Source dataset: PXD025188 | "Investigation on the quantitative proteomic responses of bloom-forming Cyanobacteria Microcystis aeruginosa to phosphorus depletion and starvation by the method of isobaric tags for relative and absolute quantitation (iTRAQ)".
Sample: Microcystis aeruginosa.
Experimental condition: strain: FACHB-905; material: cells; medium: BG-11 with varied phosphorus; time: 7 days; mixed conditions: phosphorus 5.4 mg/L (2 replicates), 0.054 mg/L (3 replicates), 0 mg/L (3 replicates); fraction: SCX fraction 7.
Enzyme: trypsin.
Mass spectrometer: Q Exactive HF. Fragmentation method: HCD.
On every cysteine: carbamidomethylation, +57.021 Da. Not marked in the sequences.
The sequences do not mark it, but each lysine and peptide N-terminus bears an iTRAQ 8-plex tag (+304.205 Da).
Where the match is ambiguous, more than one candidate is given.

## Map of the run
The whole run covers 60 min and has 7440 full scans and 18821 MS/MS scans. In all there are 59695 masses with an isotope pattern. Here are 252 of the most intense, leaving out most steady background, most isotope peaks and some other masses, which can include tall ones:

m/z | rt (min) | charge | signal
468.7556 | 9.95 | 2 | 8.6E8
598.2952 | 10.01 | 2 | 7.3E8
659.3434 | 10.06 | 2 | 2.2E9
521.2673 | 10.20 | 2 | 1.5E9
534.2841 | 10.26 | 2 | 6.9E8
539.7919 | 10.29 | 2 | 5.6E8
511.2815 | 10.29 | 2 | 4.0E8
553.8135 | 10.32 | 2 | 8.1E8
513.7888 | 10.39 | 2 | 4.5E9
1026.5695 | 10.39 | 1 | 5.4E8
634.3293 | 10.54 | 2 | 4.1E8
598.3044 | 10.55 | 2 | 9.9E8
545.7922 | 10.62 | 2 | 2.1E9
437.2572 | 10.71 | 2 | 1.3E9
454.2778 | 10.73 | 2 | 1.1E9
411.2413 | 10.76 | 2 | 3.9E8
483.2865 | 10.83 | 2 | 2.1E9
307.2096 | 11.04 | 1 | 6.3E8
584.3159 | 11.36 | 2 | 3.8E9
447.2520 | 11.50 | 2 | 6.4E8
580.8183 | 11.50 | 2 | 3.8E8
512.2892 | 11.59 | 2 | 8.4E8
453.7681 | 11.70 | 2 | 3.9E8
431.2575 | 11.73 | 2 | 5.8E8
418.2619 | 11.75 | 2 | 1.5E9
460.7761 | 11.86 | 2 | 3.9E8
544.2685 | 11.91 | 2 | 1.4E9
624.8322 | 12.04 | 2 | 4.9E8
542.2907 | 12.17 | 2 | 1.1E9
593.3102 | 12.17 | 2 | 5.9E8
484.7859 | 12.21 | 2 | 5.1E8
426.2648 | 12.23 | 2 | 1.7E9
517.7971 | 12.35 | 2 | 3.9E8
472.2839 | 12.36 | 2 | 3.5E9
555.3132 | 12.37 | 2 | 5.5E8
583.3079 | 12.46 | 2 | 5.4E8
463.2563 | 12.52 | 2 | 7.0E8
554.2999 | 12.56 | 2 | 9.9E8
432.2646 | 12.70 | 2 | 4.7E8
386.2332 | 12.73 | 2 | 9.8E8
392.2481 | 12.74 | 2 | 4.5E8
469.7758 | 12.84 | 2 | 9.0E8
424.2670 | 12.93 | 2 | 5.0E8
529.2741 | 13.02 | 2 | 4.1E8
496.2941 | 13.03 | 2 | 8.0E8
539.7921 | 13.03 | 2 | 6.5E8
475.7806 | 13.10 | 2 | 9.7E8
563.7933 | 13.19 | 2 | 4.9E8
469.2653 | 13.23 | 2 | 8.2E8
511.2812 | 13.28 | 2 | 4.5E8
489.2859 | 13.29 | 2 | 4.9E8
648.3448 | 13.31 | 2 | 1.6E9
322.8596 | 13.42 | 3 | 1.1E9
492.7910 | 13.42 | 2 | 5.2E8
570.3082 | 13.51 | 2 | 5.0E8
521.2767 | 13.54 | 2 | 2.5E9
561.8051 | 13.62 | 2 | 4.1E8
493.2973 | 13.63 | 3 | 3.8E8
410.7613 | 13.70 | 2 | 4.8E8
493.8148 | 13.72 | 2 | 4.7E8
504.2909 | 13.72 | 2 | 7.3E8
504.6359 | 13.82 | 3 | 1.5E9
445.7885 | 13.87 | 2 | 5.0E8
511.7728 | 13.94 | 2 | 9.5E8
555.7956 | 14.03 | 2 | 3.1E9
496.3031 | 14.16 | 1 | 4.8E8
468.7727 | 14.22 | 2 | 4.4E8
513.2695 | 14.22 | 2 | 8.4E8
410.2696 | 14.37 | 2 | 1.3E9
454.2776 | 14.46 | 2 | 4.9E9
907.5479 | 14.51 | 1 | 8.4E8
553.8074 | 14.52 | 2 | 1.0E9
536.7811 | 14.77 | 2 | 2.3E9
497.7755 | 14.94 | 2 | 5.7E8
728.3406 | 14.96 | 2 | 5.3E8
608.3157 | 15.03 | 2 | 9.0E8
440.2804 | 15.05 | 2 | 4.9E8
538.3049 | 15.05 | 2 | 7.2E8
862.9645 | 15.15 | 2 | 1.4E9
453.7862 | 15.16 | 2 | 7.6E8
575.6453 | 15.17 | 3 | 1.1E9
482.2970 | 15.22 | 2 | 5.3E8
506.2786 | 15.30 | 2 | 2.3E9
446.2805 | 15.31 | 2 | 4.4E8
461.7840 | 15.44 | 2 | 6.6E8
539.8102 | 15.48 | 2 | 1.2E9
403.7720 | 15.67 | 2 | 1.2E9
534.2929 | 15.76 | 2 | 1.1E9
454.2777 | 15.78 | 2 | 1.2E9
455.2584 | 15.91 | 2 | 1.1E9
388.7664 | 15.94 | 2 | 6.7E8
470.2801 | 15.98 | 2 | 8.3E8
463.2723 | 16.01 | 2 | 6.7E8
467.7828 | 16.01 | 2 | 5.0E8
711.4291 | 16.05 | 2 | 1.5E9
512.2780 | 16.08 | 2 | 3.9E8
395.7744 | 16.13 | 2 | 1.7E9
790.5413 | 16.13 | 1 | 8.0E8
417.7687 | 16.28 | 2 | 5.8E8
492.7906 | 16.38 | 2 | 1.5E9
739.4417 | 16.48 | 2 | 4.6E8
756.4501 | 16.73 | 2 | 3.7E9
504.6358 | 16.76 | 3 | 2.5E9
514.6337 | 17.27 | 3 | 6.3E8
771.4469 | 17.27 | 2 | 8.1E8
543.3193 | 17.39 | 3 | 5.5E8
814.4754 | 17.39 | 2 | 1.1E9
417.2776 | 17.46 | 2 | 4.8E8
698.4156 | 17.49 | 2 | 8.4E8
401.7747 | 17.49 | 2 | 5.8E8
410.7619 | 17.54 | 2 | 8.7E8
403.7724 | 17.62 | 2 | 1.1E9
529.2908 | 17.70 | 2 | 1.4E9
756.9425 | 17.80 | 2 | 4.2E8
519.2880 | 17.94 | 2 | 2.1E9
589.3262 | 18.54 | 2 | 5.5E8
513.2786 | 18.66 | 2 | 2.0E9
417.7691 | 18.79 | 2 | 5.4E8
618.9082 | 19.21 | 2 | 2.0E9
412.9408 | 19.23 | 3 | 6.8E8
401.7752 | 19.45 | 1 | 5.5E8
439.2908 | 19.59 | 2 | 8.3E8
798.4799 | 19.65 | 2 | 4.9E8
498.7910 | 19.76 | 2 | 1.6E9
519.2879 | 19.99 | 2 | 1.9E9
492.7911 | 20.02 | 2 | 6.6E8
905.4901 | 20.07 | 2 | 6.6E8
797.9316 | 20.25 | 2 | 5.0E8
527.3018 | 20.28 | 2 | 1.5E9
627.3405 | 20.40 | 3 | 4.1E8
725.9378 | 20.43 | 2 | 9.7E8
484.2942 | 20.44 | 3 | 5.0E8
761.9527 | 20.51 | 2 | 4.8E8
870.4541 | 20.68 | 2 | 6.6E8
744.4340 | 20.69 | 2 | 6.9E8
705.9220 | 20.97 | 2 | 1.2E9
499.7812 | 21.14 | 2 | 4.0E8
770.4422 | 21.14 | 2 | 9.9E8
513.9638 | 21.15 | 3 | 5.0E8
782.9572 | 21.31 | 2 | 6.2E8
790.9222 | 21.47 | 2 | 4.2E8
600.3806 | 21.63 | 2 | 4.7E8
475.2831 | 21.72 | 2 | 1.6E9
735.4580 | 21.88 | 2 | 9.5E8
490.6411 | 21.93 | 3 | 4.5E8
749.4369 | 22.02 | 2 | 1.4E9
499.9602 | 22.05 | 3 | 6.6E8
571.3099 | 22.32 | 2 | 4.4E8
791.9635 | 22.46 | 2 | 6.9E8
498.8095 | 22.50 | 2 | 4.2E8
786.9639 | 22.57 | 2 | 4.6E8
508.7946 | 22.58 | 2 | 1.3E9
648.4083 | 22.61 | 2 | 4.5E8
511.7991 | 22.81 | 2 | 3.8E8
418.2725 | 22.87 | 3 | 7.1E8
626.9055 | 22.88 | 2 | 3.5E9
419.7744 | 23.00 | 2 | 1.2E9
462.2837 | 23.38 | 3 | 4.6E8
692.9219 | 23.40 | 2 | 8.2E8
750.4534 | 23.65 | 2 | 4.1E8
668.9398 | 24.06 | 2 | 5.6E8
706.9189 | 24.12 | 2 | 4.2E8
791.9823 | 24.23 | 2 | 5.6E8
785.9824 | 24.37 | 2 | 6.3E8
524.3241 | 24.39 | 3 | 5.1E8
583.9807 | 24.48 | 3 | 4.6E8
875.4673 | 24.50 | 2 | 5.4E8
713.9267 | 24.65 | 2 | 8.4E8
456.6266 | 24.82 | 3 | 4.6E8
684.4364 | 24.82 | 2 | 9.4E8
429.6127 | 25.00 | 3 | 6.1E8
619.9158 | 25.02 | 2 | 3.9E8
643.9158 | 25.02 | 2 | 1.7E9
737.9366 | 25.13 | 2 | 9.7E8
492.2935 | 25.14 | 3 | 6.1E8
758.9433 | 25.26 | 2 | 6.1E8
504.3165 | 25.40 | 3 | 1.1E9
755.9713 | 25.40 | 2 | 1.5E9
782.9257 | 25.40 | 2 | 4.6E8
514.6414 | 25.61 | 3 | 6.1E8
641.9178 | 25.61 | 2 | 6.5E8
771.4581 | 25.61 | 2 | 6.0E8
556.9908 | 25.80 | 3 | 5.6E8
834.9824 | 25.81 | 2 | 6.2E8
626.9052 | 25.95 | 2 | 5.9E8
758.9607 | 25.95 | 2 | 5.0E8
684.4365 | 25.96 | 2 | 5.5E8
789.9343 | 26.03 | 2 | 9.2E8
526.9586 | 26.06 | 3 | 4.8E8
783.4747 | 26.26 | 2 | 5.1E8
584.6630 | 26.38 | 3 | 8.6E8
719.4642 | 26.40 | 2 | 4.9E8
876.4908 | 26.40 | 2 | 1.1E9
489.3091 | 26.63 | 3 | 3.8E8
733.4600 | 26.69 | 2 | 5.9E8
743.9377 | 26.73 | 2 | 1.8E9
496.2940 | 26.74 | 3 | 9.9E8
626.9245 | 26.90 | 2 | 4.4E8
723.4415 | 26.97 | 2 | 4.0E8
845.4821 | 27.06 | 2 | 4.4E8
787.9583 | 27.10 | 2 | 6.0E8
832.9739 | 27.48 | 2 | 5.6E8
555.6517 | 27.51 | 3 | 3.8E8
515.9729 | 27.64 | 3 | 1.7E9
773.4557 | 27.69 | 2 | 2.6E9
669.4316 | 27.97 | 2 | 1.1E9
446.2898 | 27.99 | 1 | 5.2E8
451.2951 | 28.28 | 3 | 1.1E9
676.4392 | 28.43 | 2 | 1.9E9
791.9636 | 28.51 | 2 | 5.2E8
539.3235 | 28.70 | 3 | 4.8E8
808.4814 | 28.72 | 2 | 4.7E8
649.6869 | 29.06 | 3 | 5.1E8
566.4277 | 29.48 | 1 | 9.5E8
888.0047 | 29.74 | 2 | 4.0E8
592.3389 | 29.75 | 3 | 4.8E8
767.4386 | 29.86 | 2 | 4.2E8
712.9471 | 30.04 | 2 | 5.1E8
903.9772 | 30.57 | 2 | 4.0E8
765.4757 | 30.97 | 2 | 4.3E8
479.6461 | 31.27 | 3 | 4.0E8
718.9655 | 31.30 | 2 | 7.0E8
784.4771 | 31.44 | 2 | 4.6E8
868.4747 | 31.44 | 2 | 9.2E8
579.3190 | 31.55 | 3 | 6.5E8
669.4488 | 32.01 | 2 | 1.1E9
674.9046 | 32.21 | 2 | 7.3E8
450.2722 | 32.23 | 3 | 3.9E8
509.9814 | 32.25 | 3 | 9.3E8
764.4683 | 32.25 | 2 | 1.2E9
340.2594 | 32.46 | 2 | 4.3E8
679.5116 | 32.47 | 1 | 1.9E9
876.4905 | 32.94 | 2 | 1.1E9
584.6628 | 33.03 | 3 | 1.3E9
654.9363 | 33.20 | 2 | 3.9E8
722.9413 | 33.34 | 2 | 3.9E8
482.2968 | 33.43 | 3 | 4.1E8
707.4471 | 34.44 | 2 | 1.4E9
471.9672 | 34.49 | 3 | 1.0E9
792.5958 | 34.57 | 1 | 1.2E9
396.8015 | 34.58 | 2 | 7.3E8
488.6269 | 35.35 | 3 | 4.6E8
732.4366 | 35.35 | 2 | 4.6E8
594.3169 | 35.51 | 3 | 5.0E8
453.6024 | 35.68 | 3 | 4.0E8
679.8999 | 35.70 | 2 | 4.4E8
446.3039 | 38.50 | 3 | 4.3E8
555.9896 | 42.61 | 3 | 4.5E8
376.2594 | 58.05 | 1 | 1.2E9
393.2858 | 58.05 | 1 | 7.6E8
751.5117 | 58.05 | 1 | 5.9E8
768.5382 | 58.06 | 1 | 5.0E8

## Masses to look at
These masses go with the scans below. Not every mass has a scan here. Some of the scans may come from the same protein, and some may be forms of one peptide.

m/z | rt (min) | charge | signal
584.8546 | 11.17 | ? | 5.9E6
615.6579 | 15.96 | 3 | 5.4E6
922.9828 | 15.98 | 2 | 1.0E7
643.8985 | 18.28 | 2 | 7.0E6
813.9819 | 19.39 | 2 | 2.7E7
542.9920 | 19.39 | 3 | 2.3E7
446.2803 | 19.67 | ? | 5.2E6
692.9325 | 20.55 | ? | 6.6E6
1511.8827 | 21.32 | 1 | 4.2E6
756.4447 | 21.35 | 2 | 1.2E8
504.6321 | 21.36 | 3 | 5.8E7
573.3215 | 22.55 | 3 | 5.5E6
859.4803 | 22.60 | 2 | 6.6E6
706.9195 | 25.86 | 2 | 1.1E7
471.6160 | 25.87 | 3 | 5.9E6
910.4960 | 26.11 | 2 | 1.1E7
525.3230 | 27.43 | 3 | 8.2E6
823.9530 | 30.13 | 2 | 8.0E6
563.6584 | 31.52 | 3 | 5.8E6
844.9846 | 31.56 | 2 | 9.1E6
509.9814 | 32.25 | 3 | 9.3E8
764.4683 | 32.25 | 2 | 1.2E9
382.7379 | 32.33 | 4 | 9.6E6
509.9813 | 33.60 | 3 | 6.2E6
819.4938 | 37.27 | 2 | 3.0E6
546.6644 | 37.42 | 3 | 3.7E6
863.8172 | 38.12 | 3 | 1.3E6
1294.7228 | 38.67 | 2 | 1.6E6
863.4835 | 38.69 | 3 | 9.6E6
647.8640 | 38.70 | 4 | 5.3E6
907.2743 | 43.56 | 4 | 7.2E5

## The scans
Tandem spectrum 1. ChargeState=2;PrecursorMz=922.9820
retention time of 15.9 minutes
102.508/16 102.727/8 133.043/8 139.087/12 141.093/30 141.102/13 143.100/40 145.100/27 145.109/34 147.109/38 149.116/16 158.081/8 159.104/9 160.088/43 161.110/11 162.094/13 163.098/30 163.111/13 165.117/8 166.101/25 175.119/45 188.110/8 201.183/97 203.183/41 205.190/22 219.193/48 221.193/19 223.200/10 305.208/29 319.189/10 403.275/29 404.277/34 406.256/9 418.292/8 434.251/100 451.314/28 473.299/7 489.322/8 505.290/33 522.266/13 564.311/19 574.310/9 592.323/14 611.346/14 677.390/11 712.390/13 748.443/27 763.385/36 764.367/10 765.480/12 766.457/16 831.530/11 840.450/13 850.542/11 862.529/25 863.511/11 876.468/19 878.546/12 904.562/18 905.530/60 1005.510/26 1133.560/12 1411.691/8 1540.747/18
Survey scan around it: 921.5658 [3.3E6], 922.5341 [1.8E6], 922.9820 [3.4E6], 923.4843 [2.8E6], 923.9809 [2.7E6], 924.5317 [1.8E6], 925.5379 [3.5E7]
Peptide: EASGNLEQTCK (prob. 99%)
Fragment matches: b1 434.251, b5 763.385, b2 505.290, intact tag 305.208, y1 451.314, b7 1005.510, b6 876.468, y2 611.346, b3 592.323, y3 712.390, y4 840.450, b8 1133.560, a1 406.256, b3-H2O 574.310, imm C(cam) 133.043, y10 1411.691

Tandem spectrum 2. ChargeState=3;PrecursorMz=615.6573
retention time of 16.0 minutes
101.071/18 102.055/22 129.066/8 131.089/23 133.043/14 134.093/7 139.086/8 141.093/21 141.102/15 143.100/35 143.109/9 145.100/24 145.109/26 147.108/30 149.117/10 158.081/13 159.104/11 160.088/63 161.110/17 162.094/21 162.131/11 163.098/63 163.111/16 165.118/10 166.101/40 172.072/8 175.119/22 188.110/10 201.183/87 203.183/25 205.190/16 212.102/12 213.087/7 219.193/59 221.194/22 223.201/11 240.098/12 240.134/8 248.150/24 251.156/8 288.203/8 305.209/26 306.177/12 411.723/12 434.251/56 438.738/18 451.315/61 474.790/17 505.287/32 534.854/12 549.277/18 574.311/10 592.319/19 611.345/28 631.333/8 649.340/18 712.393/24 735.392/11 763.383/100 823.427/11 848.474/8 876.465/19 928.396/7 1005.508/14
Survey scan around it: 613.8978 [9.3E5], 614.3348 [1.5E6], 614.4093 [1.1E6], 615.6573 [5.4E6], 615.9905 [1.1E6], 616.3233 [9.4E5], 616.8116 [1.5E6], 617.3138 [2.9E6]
The same neutral mass as scan 1, at another charge and at about the same time. Shared peaks include scan 1's b2, b3, b5, b6, b7, y1, y2 and y3.
Peptide: EASGNLEQTCK (prob. 99%)
Fragment matches: b5 763.383, y1 451.315, b1 434.251, b2 505.287, y2 611.345, intact tag 305.209, y3 712.393, imm E 102.055, b6 876.465, b3 592.319, imm Q 101.071, b4 649.340, b7 1005.508, imm C(cam) 133.043, y4-H2O²⁺ 411.723, y2²⁺ 306.177, a5 735.392, y4-NH3 823.427, b3-H2O 574.311, a6 848.474, b4-H2O 631.333

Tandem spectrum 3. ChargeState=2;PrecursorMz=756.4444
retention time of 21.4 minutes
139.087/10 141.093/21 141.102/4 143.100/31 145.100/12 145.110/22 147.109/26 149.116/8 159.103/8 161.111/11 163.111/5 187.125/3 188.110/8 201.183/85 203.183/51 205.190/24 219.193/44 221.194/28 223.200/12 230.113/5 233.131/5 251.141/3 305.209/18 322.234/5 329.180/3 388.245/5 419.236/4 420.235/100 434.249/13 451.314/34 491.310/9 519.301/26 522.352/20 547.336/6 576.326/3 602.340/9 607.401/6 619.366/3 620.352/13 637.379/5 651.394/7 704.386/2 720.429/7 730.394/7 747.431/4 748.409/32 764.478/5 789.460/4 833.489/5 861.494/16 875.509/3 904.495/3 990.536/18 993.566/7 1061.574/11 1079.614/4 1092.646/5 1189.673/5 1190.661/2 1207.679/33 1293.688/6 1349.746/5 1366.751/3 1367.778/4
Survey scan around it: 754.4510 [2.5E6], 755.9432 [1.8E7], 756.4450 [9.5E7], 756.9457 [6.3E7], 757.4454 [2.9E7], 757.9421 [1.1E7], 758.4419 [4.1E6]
Peptide: DVTQLEAK (prob. 99%)
Fragment matches: b1 420.235, y1 451.314, b4 748.409, b2 519.301, y2 522.352, intact tag 305.209, b6 990.536, b5 861.494, b3 620.352, b7 1061.574, b3-H2O 602.340, a2 491.310, y3 651.394, b4-H2O 730.394, y4 764.478, y7 1092.646, parent-H2O²⁺ 747.431, y5-NH3 875.509, internal VTQ 329.180

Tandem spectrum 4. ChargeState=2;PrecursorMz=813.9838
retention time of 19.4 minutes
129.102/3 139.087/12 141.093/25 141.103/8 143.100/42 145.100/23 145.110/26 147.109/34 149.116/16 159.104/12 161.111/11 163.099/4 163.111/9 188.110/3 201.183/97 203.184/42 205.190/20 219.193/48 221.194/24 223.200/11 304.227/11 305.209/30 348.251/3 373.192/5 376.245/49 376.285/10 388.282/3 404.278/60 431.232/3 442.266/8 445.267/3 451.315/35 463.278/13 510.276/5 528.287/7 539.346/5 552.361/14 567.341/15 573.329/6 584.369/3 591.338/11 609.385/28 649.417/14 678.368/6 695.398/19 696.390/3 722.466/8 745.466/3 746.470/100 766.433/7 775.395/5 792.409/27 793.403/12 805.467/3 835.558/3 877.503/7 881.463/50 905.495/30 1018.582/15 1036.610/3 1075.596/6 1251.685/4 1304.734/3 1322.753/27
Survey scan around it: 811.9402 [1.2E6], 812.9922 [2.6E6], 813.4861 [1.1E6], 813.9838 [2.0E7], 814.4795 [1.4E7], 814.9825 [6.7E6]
Peptide: ASQSNLIGTK (prob. 99%)
Fragment matches: b1 376.245, y1 451.315, b6 905.495, intact tag 305.209, y3 609.385, b5 792.409, b7 1018.582, y2 552.361, b2 463.278, b3 591.338, y4 722.466, a6 877.503, b4 678.368, b8 1075.596, b3-H2O 573.329, b2-H2O 445.267, y5 835.558, y7 1036.610, parent-NH3²⁺ 805.467, a1 348.251

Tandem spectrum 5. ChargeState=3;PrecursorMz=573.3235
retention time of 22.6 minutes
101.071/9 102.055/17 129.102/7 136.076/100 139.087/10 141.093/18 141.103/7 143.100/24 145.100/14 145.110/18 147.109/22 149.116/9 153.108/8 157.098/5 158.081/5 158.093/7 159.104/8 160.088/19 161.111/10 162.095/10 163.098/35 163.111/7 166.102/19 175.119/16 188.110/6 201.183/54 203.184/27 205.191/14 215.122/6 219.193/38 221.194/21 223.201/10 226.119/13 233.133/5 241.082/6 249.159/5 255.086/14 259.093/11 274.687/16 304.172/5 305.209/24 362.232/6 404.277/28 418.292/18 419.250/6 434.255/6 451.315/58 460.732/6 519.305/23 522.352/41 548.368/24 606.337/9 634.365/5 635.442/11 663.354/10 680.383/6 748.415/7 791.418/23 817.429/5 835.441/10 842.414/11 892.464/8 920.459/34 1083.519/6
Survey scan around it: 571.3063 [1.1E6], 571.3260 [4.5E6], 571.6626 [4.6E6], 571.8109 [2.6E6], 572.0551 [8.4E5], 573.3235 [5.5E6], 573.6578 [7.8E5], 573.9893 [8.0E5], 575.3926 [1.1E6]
Peptide: VDSGQEYLAK (prob. 99%)
Fragment matches: imm Y 136.076, y1 451.315, y2 522.352, b6 920.459, b1 404.277, intact tag 305.209, b2 519.305, b5 791.418, imm E 102.055, y3 635.442, b4 663.354, imm Q 101.071, b3 606.337, a6 892.464, b7 1083.519

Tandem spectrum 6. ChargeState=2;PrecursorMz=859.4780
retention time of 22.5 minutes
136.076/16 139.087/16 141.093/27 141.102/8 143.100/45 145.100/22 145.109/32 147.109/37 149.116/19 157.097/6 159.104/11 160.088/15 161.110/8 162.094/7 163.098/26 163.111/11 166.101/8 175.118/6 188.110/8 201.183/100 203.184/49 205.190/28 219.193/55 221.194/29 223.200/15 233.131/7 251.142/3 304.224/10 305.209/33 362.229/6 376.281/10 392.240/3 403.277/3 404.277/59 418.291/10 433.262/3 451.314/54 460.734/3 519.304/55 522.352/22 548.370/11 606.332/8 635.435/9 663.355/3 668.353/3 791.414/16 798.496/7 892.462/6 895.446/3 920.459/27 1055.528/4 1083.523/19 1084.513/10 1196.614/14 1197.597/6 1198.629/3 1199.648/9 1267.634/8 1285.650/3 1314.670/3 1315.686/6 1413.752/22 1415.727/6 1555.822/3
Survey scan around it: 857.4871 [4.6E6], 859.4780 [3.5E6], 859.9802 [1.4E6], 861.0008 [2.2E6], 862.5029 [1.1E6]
The same neutral mass as scan 5, in a different charge state and at about the same time. Recurring here: that scan's b3, b4, b5, b6, b7, y1, y2 and y3.
Peptide: VDSGQEYLAK (prob. 99%)
Fragment matches: b1 404.277, b2 519.304, y1 451.314, intact tag 305.209, b6 920.459, y2 522.352, b7 1083.523, imm Y 136.076, b5 791.414, b8 1196.614, a1 376.281, y3 635.435, y8 1199.648, b9 1267.634, b3 606.332, y4 798.496, a6 892.462, a7 1055.528, y9 1314.670, b4 663.355

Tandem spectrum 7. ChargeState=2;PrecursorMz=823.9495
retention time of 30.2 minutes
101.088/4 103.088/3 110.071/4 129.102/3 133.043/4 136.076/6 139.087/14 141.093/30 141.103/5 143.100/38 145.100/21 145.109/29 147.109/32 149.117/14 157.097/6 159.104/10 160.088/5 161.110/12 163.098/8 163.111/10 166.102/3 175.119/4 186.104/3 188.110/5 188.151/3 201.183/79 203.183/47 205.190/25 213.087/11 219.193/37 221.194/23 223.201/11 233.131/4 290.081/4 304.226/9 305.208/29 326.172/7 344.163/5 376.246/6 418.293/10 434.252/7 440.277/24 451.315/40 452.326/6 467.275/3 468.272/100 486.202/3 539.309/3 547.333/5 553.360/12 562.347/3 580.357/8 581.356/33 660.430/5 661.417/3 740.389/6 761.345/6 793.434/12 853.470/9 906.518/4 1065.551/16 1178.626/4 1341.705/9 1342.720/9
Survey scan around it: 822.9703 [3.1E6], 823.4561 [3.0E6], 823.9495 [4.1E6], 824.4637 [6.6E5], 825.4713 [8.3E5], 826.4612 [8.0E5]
Peptide: YLPDLCEK with an M+1 precursor (prob. 99%)
Fragment matches: b1 468.272, y1 451.315, b2 581.356, intact tag 305.208, a1 440.277, y6 1065.551, a2 553.360, b4 793.434, y4 853.470, y2 580.357, internal LPD 326.172, y3 740.389, imm Y 136.076, imm C(cam) 133.043, b5 906.518, y7 1178.626, internal PDLC 486.202, y2-H2O 562.347

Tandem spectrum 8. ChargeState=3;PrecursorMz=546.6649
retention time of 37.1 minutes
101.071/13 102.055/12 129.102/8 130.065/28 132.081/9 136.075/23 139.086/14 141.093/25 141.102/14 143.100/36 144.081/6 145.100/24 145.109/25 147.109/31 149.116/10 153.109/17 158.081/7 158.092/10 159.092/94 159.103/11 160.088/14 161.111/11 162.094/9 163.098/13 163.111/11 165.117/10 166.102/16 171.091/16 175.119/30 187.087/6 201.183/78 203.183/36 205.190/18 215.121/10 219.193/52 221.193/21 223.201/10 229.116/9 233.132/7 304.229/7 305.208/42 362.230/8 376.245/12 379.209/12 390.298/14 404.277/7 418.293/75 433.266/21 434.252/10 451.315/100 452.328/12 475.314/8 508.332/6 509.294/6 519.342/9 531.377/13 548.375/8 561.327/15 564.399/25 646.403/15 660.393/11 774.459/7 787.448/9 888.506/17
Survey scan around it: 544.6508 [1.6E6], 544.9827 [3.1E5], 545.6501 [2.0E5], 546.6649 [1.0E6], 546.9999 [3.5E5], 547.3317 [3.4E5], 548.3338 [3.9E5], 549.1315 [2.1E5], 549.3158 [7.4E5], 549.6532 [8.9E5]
Peptide: QQVIDWLK (prob. 85%)
Fragment matches: y1 451.315, imm W 159.092, intact tag 305.208, y2 564.399, b1 433.266, b5 888.506, b2 561.327, imm Q 101.071, b3 660.393

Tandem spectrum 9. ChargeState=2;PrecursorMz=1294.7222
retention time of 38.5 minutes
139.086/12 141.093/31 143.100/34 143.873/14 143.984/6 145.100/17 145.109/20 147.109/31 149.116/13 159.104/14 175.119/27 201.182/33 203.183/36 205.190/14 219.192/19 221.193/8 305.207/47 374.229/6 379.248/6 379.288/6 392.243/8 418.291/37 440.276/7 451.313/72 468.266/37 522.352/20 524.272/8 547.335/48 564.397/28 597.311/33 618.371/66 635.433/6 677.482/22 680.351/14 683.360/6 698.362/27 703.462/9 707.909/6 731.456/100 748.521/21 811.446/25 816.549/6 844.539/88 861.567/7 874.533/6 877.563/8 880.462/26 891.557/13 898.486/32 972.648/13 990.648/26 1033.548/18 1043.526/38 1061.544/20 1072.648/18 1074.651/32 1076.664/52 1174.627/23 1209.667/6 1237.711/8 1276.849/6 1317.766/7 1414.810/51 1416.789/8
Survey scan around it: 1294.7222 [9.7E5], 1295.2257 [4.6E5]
Peptide: YETLSYLPPLTDQQIAK (prob. 99%)
Fragment matches: y1 451.313, y10 1414.810, b6-H2O 1043.526, b1 468.266, b2 597.311, b5 898.486, b3 698.362, b5-H2O 880.462, b4 811.446, b7 1174.627, b6 1061.544, y2 522.352, a6 1033.548, b3-H2O 680.351, y5 891.557, a1 440.276, y9 1317.766, y10²⁺ 707.909, y5-NH3 874.533, y3 635.433

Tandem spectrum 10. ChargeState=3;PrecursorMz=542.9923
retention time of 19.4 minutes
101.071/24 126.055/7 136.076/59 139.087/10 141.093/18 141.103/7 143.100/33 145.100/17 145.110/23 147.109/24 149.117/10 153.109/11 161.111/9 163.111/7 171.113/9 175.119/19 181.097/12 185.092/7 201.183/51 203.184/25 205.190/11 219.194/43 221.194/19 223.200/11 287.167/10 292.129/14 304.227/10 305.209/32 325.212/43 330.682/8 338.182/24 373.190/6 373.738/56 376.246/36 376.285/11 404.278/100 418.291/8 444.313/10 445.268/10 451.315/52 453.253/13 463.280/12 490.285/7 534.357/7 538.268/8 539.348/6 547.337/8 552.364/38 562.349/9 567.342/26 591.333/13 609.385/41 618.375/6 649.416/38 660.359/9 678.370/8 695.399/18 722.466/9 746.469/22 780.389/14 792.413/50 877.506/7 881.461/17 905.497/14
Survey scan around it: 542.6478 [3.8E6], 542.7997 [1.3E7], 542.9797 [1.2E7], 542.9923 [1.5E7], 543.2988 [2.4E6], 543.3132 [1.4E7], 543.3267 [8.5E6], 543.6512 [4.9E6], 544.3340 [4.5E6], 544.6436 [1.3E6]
The same neutral mass as scan 4, at another charge and at about the same time. The peaks in common include scan 4's b3, b4, b5, b6, y1, y2, y3 and y4.
Peptide: ASQSNLIGTK (prob. 99%)
Fragment matches: y1 451.315, b5 792.413, y3 609.385, y2 552.364, b1 376.246, intact tag 305.209, imm Q 101.071, b6 905.497, b3 591.333, b2 463.280, b2-H2O 445.268, b4-H2O 660.359, y4 722.466, b4 678.370, a6 877.506, y2-H2O 534.357

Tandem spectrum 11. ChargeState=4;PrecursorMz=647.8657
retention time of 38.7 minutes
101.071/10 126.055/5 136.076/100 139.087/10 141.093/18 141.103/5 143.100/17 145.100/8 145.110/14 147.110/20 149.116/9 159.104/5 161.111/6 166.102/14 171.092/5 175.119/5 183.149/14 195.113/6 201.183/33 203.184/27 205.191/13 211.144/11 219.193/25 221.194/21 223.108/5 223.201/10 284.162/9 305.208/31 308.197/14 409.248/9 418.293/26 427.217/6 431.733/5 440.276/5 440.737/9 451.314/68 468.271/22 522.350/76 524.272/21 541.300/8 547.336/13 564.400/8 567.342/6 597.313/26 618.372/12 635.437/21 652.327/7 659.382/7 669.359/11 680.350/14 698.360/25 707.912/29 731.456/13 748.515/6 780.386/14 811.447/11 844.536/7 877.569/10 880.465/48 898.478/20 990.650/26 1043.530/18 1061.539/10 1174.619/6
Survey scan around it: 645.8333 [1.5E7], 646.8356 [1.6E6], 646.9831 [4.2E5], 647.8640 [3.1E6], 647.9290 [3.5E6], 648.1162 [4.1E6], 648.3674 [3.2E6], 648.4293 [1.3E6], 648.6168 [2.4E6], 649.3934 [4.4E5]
The same neutral mass as scan 9, in a different charge state and at about the same time. Recurring here: that scan's b4, b5, b6, b7, y1, y2, y3 and y10²⁺.
Peptide: YETLSYLPPLTDQQIAK (prob. 99%)
Fragment matches: imm Y 136.076, y2 522.350, y1 451.314, b5-H2O 880.465, intact tag 305.208, y10²⁺ 707.912, b2 597.313, b3 698.360, b1 468.271, y3 635.437, b5 898.478, b6-H2O 1043.530, b3-H2O 680.350, internal LP-CO 183.149, internal LPP 308.197, internal LP 211.144, b4 811.447, b6 1061.539, imm Q 101.071, y9²⁺ 659.382, internal PPLTDQ 652.327, internal PP 195.113, b7 1174.619, internal PLTD 427.217, a1 440.276

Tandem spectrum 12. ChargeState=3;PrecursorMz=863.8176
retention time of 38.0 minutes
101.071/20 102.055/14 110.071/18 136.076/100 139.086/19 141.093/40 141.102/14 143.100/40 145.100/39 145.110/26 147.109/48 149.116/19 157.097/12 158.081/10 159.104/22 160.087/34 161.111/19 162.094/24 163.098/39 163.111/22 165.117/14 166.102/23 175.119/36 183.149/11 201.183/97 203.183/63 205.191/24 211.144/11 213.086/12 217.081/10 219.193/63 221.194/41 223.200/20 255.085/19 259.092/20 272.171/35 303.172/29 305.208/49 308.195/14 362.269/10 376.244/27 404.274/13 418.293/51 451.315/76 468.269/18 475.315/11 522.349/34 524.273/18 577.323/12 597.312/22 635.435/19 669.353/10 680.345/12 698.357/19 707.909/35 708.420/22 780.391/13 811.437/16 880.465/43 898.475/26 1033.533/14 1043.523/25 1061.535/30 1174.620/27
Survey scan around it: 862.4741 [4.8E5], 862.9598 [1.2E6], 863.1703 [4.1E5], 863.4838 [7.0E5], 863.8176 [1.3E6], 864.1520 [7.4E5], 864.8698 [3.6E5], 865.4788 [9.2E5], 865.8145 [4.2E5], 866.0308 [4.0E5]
Peptide: YETLSYLPPLTDQQIAK with an M+1 precursor (prob. 99%)
Fragment matches: imm Y 136.076, y1 451.315, intact tag 305.208, b5-H2O 880.465, y10²⁺ 707.909, y2 522.349, b6 1061.535, b7 1174.620, b5 898.475, b6-H2O 1043.523, b2 597.312, imm Q 101.071, b3 698.357, y3 635.435, b1 468.269, b4 811.437, imm E 102.055, a6 1033.533, internal LPP 308.195, b3-H2O 680.345

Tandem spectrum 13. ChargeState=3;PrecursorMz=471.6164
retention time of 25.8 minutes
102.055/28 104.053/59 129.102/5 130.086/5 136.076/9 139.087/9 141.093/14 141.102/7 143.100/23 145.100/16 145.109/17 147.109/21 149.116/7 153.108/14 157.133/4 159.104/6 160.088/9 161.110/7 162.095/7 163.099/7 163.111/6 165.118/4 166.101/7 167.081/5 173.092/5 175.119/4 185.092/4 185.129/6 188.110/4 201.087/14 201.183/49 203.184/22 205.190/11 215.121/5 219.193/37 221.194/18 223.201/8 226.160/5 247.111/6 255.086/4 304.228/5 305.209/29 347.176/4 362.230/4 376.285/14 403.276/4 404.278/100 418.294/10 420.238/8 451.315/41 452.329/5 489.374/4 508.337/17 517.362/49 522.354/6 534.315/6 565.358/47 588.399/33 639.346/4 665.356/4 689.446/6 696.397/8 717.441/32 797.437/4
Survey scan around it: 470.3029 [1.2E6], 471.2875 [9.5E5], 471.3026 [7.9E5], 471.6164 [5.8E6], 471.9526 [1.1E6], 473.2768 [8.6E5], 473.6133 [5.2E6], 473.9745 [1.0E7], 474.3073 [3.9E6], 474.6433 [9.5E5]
Peptide: VIAEMGGK (prob. 99%)
Fragment matches: b1 404.278, imm M 104.053, b2 517.362, y3 565.358, y1 451.315, b3 588.399, b4 717.441, intact tag 305.209, imm E 102.055, y2 508.337, internal AE 201.087, a1 376.285, y4 696.397, internal IA 185.129, a4 689.446, y1²⁺ 226.160, internal AE-CO 173.092, internal IA-CO 157.133

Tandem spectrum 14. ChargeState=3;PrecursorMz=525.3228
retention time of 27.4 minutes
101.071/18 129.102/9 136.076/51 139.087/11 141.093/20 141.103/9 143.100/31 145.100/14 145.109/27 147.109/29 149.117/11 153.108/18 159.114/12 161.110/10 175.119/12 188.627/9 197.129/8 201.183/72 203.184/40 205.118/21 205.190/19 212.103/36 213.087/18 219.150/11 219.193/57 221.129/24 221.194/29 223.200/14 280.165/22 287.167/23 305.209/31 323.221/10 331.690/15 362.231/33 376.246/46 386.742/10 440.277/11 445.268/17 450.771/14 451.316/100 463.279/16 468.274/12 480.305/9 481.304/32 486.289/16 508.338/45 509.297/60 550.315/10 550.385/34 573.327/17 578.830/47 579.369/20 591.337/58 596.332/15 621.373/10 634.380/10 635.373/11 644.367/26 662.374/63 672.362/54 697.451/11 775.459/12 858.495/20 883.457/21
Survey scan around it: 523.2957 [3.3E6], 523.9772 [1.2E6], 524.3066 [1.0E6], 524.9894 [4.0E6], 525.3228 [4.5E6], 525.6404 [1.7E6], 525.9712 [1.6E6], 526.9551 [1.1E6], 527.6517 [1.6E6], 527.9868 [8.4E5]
Peptide: ASQALTFVK with an M+1 precursor (prob. 99%)
Fragment matches: y1 451.316, b4 662.374, b3 591.337, b1 376.246, y2 550.385, intact tag 305.209, b4-H2O 644.367, b6-H2O 858.495, imm Q 101.071, b2-H2O 445.268, b3-H2O 573.327, b2 463.279, b5 775.459, y3 697.451, a4 634.380

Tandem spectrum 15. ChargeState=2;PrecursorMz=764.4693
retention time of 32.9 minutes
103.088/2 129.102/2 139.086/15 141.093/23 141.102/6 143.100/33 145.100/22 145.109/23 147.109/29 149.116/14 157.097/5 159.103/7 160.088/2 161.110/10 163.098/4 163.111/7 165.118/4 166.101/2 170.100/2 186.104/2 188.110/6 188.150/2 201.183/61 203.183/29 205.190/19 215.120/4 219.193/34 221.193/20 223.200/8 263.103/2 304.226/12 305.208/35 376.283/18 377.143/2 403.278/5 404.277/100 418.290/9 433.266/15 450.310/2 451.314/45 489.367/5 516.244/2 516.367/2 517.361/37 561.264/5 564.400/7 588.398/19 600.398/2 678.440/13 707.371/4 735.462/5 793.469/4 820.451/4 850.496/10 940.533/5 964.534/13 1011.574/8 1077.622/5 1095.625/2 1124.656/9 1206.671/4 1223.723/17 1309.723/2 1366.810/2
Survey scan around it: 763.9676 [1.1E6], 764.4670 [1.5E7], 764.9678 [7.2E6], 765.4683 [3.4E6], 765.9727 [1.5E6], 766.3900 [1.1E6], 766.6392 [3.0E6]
Peptide: VIAFDNIK (prob. 99%)
Fragment matches: b1 404.277, y1 451.314, b2 517.361, intact tag 305.208, b3 588.398, a1 376.283, y3 678.440, b6 964.534, b5 850.496, y7 1124.656, y6 1011.574, y2 564.400, a2 489.367, y5 940.533, b7 1077.622, b4 735.462, y4 793.469, internal FDN 377.143

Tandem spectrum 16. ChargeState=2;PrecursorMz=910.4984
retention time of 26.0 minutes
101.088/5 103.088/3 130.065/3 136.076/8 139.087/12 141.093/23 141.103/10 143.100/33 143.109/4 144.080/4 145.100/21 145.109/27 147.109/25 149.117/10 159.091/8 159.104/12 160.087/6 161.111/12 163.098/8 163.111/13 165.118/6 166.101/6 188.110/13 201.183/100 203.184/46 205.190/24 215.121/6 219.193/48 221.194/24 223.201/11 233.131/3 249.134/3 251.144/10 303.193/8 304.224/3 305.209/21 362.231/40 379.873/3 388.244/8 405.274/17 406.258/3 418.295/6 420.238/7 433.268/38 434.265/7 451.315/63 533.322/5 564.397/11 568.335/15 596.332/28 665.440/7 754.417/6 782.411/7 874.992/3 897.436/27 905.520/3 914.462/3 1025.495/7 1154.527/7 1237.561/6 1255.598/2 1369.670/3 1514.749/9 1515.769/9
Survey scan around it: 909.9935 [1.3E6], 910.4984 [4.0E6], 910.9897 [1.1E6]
Peptide: GAYWDQETIK with an M+1 precursor (prob. 99%)
Fragment matches: y1 451.315, b1 362.231, b2 433.268, b3 596.332, b5 897.436, intact tag 305.209, a2 405.274, a3 568.335, y2 564.397, imm W 159.091, imm Y 136.076, b7 1154.527, b4 782.411, b6 1025.495, y3 665.440, b8-H2O 1237.561, a4 754.417, y8-NH3 1369.670, y5-NH3 905.520, b8 1255.598

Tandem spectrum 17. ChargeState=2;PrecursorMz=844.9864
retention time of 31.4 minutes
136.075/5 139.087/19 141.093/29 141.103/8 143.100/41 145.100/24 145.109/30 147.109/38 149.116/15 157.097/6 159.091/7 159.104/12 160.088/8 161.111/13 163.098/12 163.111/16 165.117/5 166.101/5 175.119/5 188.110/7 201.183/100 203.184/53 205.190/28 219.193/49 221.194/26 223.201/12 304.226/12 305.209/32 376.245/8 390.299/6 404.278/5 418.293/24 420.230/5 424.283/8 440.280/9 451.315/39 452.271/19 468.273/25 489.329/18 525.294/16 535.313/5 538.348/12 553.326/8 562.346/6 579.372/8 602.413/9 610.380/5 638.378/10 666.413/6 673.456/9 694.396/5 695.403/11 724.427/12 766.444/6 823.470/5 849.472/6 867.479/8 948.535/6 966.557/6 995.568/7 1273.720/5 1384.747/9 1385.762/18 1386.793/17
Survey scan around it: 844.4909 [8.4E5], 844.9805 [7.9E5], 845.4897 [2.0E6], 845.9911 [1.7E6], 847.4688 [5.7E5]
Peptide: FTLTLDDQK (prob. 90%)
Fragment matches: y1 451.315, intact tag 305.209, b1 452.271, y2 579.372, a1 424.283, b2 553.326, b6 995.568, b3 666.413, y2-NH3 562.346, y3 694.396, b2-H2O 535.313

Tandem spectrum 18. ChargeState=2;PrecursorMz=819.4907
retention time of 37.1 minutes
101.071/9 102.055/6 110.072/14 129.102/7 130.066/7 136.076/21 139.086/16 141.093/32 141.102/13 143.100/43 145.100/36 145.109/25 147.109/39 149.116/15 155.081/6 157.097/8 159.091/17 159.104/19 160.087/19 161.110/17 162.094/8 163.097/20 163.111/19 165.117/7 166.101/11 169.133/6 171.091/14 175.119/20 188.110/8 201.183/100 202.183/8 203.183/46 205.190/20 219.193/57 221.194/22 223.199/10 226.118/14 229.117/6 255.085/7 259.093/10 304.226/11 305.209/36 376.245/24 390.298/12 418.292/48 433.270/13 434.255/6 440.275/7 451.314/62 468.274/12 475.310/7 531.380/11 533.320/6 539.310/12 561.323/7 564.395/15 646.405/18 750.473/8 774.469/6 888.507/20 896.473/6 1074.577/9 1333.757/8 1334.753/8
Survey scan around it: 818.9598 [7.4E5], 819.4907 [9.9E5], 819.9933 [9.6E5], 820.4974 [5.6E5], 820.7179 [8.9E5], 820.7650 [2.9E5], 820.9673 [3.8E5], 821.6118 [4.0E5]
Same neutral mass as scan 8, at another charge and at about the same time. Recurring here: that scan's b1, b2, b5, y1 and y2.
Peptide: QQVIDWLK (prob. 65%)
Fragment matches: y1 451.314, intact tag 305.209, b5 888.507, imm W 159.091, y2 564.395, b1 433.270, imm Q 101.071, b6 1074.577, y3 750.473, b2 561.323, a2 533.320

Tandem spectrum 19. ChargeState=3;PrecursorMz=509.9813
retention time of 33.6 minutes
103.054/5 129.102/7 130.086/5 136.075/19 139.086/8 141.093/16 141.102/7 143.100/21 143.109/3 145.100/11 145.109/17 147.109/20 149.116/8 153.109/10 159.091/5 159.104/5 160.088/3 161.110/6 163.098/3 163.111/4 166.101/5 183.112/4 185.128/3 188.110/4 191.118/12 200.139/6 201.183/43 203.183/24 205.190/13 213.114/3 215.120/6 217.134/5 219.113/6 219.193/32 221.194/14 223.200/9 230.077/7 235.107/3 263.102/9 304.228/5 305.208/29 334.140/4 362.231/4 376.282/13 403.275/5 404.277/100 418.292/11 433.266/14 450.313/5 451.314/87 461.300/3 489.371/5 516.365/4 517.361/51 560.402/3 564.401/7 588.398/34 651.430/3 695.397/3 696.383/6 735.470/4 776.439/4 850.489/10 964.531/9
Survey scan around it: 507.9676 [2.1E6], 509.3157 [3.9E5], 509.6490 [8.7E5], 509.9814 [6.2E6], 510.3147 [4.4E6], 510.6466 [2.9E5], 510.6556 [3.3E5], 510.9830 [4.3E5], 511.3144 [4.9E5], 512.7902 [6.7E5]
Same neutral mass as scan 15, in a different charge state. Recurring here: scan 15's b1, b2, b3, b4, b5, b6, y1 and y2.
Peptide: VIAFDNIK (prob. 99%)
Fragment matches: b1 404.277, y1 451.314, b2 517.361, b3 588.398, intact tag 305.208, a1 376.282, internal AF-CO 191.118, b5 850.489, internal FD 263.102, b6 964.531, y2 564.401, internal DN 230.077, internal AF 219.113, a2 489.371, y4-NH3 776.439, b4 735.470, internal AFD 334.140, a3 560.402, internal FD-CO 235.107, internal IA 185.128

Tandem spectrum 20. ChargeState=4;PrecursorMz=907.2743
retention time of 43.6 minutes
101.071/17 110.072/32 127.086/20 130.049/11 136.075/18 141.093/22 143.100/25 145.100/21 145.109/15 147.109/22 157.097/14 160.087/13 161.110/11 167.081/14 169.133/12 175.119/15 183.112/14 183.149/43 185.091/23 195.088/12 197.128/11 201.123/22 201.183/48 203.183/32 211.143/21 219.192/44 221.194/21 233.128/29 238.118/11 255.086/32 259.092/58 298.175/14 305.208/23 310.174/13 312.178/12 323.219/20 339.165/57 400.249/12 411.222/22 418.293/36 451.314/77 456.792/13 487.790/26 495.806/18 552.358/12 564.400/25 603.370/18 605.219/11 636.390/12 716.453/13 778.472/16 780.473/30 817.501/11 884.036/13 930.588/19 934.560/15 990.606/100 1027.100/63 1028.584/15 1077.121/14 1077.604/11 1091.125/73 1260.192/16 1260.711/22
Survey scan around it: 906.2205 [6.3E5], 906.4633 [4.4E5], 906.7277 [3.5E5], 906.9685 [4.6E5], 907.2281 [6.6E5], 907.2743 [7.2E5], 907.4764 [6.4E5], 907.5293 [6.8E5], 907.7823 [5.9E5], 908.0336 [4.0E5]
Peptide: LGQLTLIQIDRPLTADQPSATVPLSELK (prob. 90%)
Fragment matches: y6 990.606, y1 451.314, b17²⁺ 1091.125, b16²⁺ 1027.100, b1 418.293, y4 780.473, y2 564.400, intact tag 305.208, b21-NH3²⁺ 1260.711, b6 930.588, b3 603.370, y6²⁺ 495.806, imm Q 101.071, b21-H2O²⁺ 1260.192, b11²⁺ 778.472, internal TVP 298.175, b4 716.453, b5 817.501

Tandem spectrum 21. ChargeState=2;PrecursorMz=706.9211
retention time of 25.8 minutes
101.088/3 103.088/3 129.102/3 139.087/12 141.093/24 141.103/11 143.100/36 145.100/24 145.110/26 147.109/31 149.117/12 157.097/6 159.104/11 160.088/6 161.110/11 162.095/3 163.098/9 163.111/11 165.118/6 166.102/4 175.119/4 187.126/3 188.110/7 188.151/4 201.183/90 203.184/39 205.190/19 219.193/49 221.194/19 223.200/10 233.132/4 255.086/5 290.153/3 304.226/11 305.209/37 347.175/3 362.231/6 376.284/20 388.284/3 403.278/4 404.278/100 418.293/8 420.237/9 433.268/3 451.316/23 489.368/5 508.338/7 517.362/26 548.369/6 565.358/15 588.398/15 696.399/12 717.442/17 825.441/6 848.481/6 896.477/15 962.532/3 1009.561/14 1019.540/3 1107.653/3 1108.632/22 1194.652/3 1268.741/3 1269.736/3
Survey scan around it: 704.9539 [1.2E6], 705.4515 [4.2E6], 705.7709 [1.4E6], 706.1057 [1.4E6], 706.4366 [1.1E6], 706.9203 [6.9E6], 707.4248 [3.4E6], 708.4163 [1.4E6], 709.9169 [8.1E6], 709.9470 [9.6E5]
Same neutral mass as scan 13, in a different charge state and at about the same time. The peaks in common include that scan's b1, b2, b3, b4, y1, y2, y3 and y4.
Peptide: VIAEMGGK (prob. 99%)
Fragment matches: b1 404.278, intact tag 305.209, b2 517.362, y1 451.316, a1 376.284, b4 717.442, y3 565.358, b3 588.398, y6 896.477, y7 1009.561, y4 696.399, y2 508.338, y5 825.441, b5 848.481, a2 489.368, b7 962.532

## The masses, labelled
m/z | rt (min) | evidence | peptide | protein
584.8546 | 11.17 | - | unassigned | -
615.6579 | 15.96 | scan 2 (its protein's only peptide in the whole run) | EASGNLEQTCK | dapA (rests on one peptide)
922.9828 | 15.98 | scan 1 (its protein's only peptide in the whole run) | EASGNLEQTCK | dapA (rests on one peptide)
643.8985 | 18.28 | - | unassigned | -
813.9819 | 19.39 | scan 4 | ASQSNLIGTK | Collagen-like protein (B0JJI6)
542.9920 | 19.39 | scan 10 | ASQSNLIGTK | Collagen-like protein (B0JJI6)
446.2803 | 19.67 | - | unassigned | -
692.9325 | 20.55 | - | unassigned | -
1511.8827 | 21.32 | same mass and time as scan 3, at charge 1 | DVTQLEAK | Collagen-like protein (B0JJI6)
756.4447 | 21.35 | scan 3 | DVTQLEAK | Collagen-like protein (B0JJI6)
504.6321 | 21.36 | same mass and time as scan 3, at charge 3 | DVTQLEAK | Collagen-like protein (B0JJI6)
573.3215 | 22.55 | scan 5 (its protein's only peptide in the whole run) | VDSGQEYLAK | crtO (rests on one peptide)
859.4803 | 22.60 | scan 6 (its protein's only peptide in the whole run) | VDSGQEYLAK | crtO (rests on one peptide)
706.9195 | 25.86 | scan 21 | VIAEMGGK | putA
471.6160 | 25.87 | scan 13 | VIAEMGGK | putA
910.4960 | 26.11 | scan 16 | GAYWDQETIK with an M+1 precursor | putA
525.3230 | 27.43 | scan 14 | ASQALTFVK with an M+1 precursor | putA
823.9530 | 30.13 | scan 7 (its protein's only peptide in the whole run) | YLPDLCEK with an M+1 precursor | Carboxypeptidase A2 (B0JV69) (rests on one peptide)
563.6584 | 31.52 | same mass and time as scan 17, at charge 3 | FTLTLDDQK | Collagen-like protein (B0JJI6)
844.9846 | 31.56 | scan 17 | FTLTLDDQK | Collagen-like protein (B0JJI6)
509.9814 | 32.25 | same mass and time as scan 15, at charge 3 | VIAFDNIK | rbcS
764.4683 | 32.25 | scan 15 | VIAFDNIK | rbcS
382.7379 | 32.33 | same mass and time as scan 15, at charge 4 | VIAFDNIK | rbcS
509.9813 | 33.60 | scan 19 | VIAFDNIK | rbcS
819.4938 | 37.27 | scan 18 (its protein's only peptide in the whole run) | QQVIDWLK (uncertain) | bis(5'-nucleosyl)-tetraphosphatase (symmetrical) (B0JP68), if the peptide is right (rests on one peptide)
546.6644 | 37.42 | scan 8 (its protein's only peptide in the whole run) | QQVIDWLK | bis(5'-nucleosyl)-tetraphosphatase (symmetrical) (B0JP68) (rests on one peptide)
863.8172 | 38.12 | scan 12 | YETLSYLPPLTDQQIAK with an M+1 precursor | rbcS
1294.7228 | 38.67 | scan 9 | YETLSYLPPLTDQQIAK | rbcS
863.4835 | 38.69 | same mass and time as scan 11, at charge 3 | YETLSYLPPLTDQQIAK | rbcS
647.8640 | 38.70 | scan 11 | YETLSYLPPLTDQQIAK | rbcS
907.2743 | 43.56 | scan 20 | LGQLTLIQIDRPLTADQPSATVPLSELK | Collagen-like protein (B0JJI6)

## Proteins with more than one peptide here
- Scans 3, 4, 10, 17 and 20: 4 peptides of Collagen-like protein (MAE_28060, B0JJI6). These scans cover residues 214-241, 301-309, 344-351 and 368-377 of its 473 residues.
- Scans 9, 11, 12, 15 and 19: 2 peptides of Ribulose bisphosphate carboxylase small subunit (rbcS, B0JVL6). These scans cover residues 10-26 and 87-94 of its 111 residues.
- Scans 13, 14, 16 and 21: 3 peptides of L-glutamate gamma-semialdehyde dehydrogenase (putA, B0JY14). These scans cover residues 314-323, 486-494 and 746-753 of its 989 residues.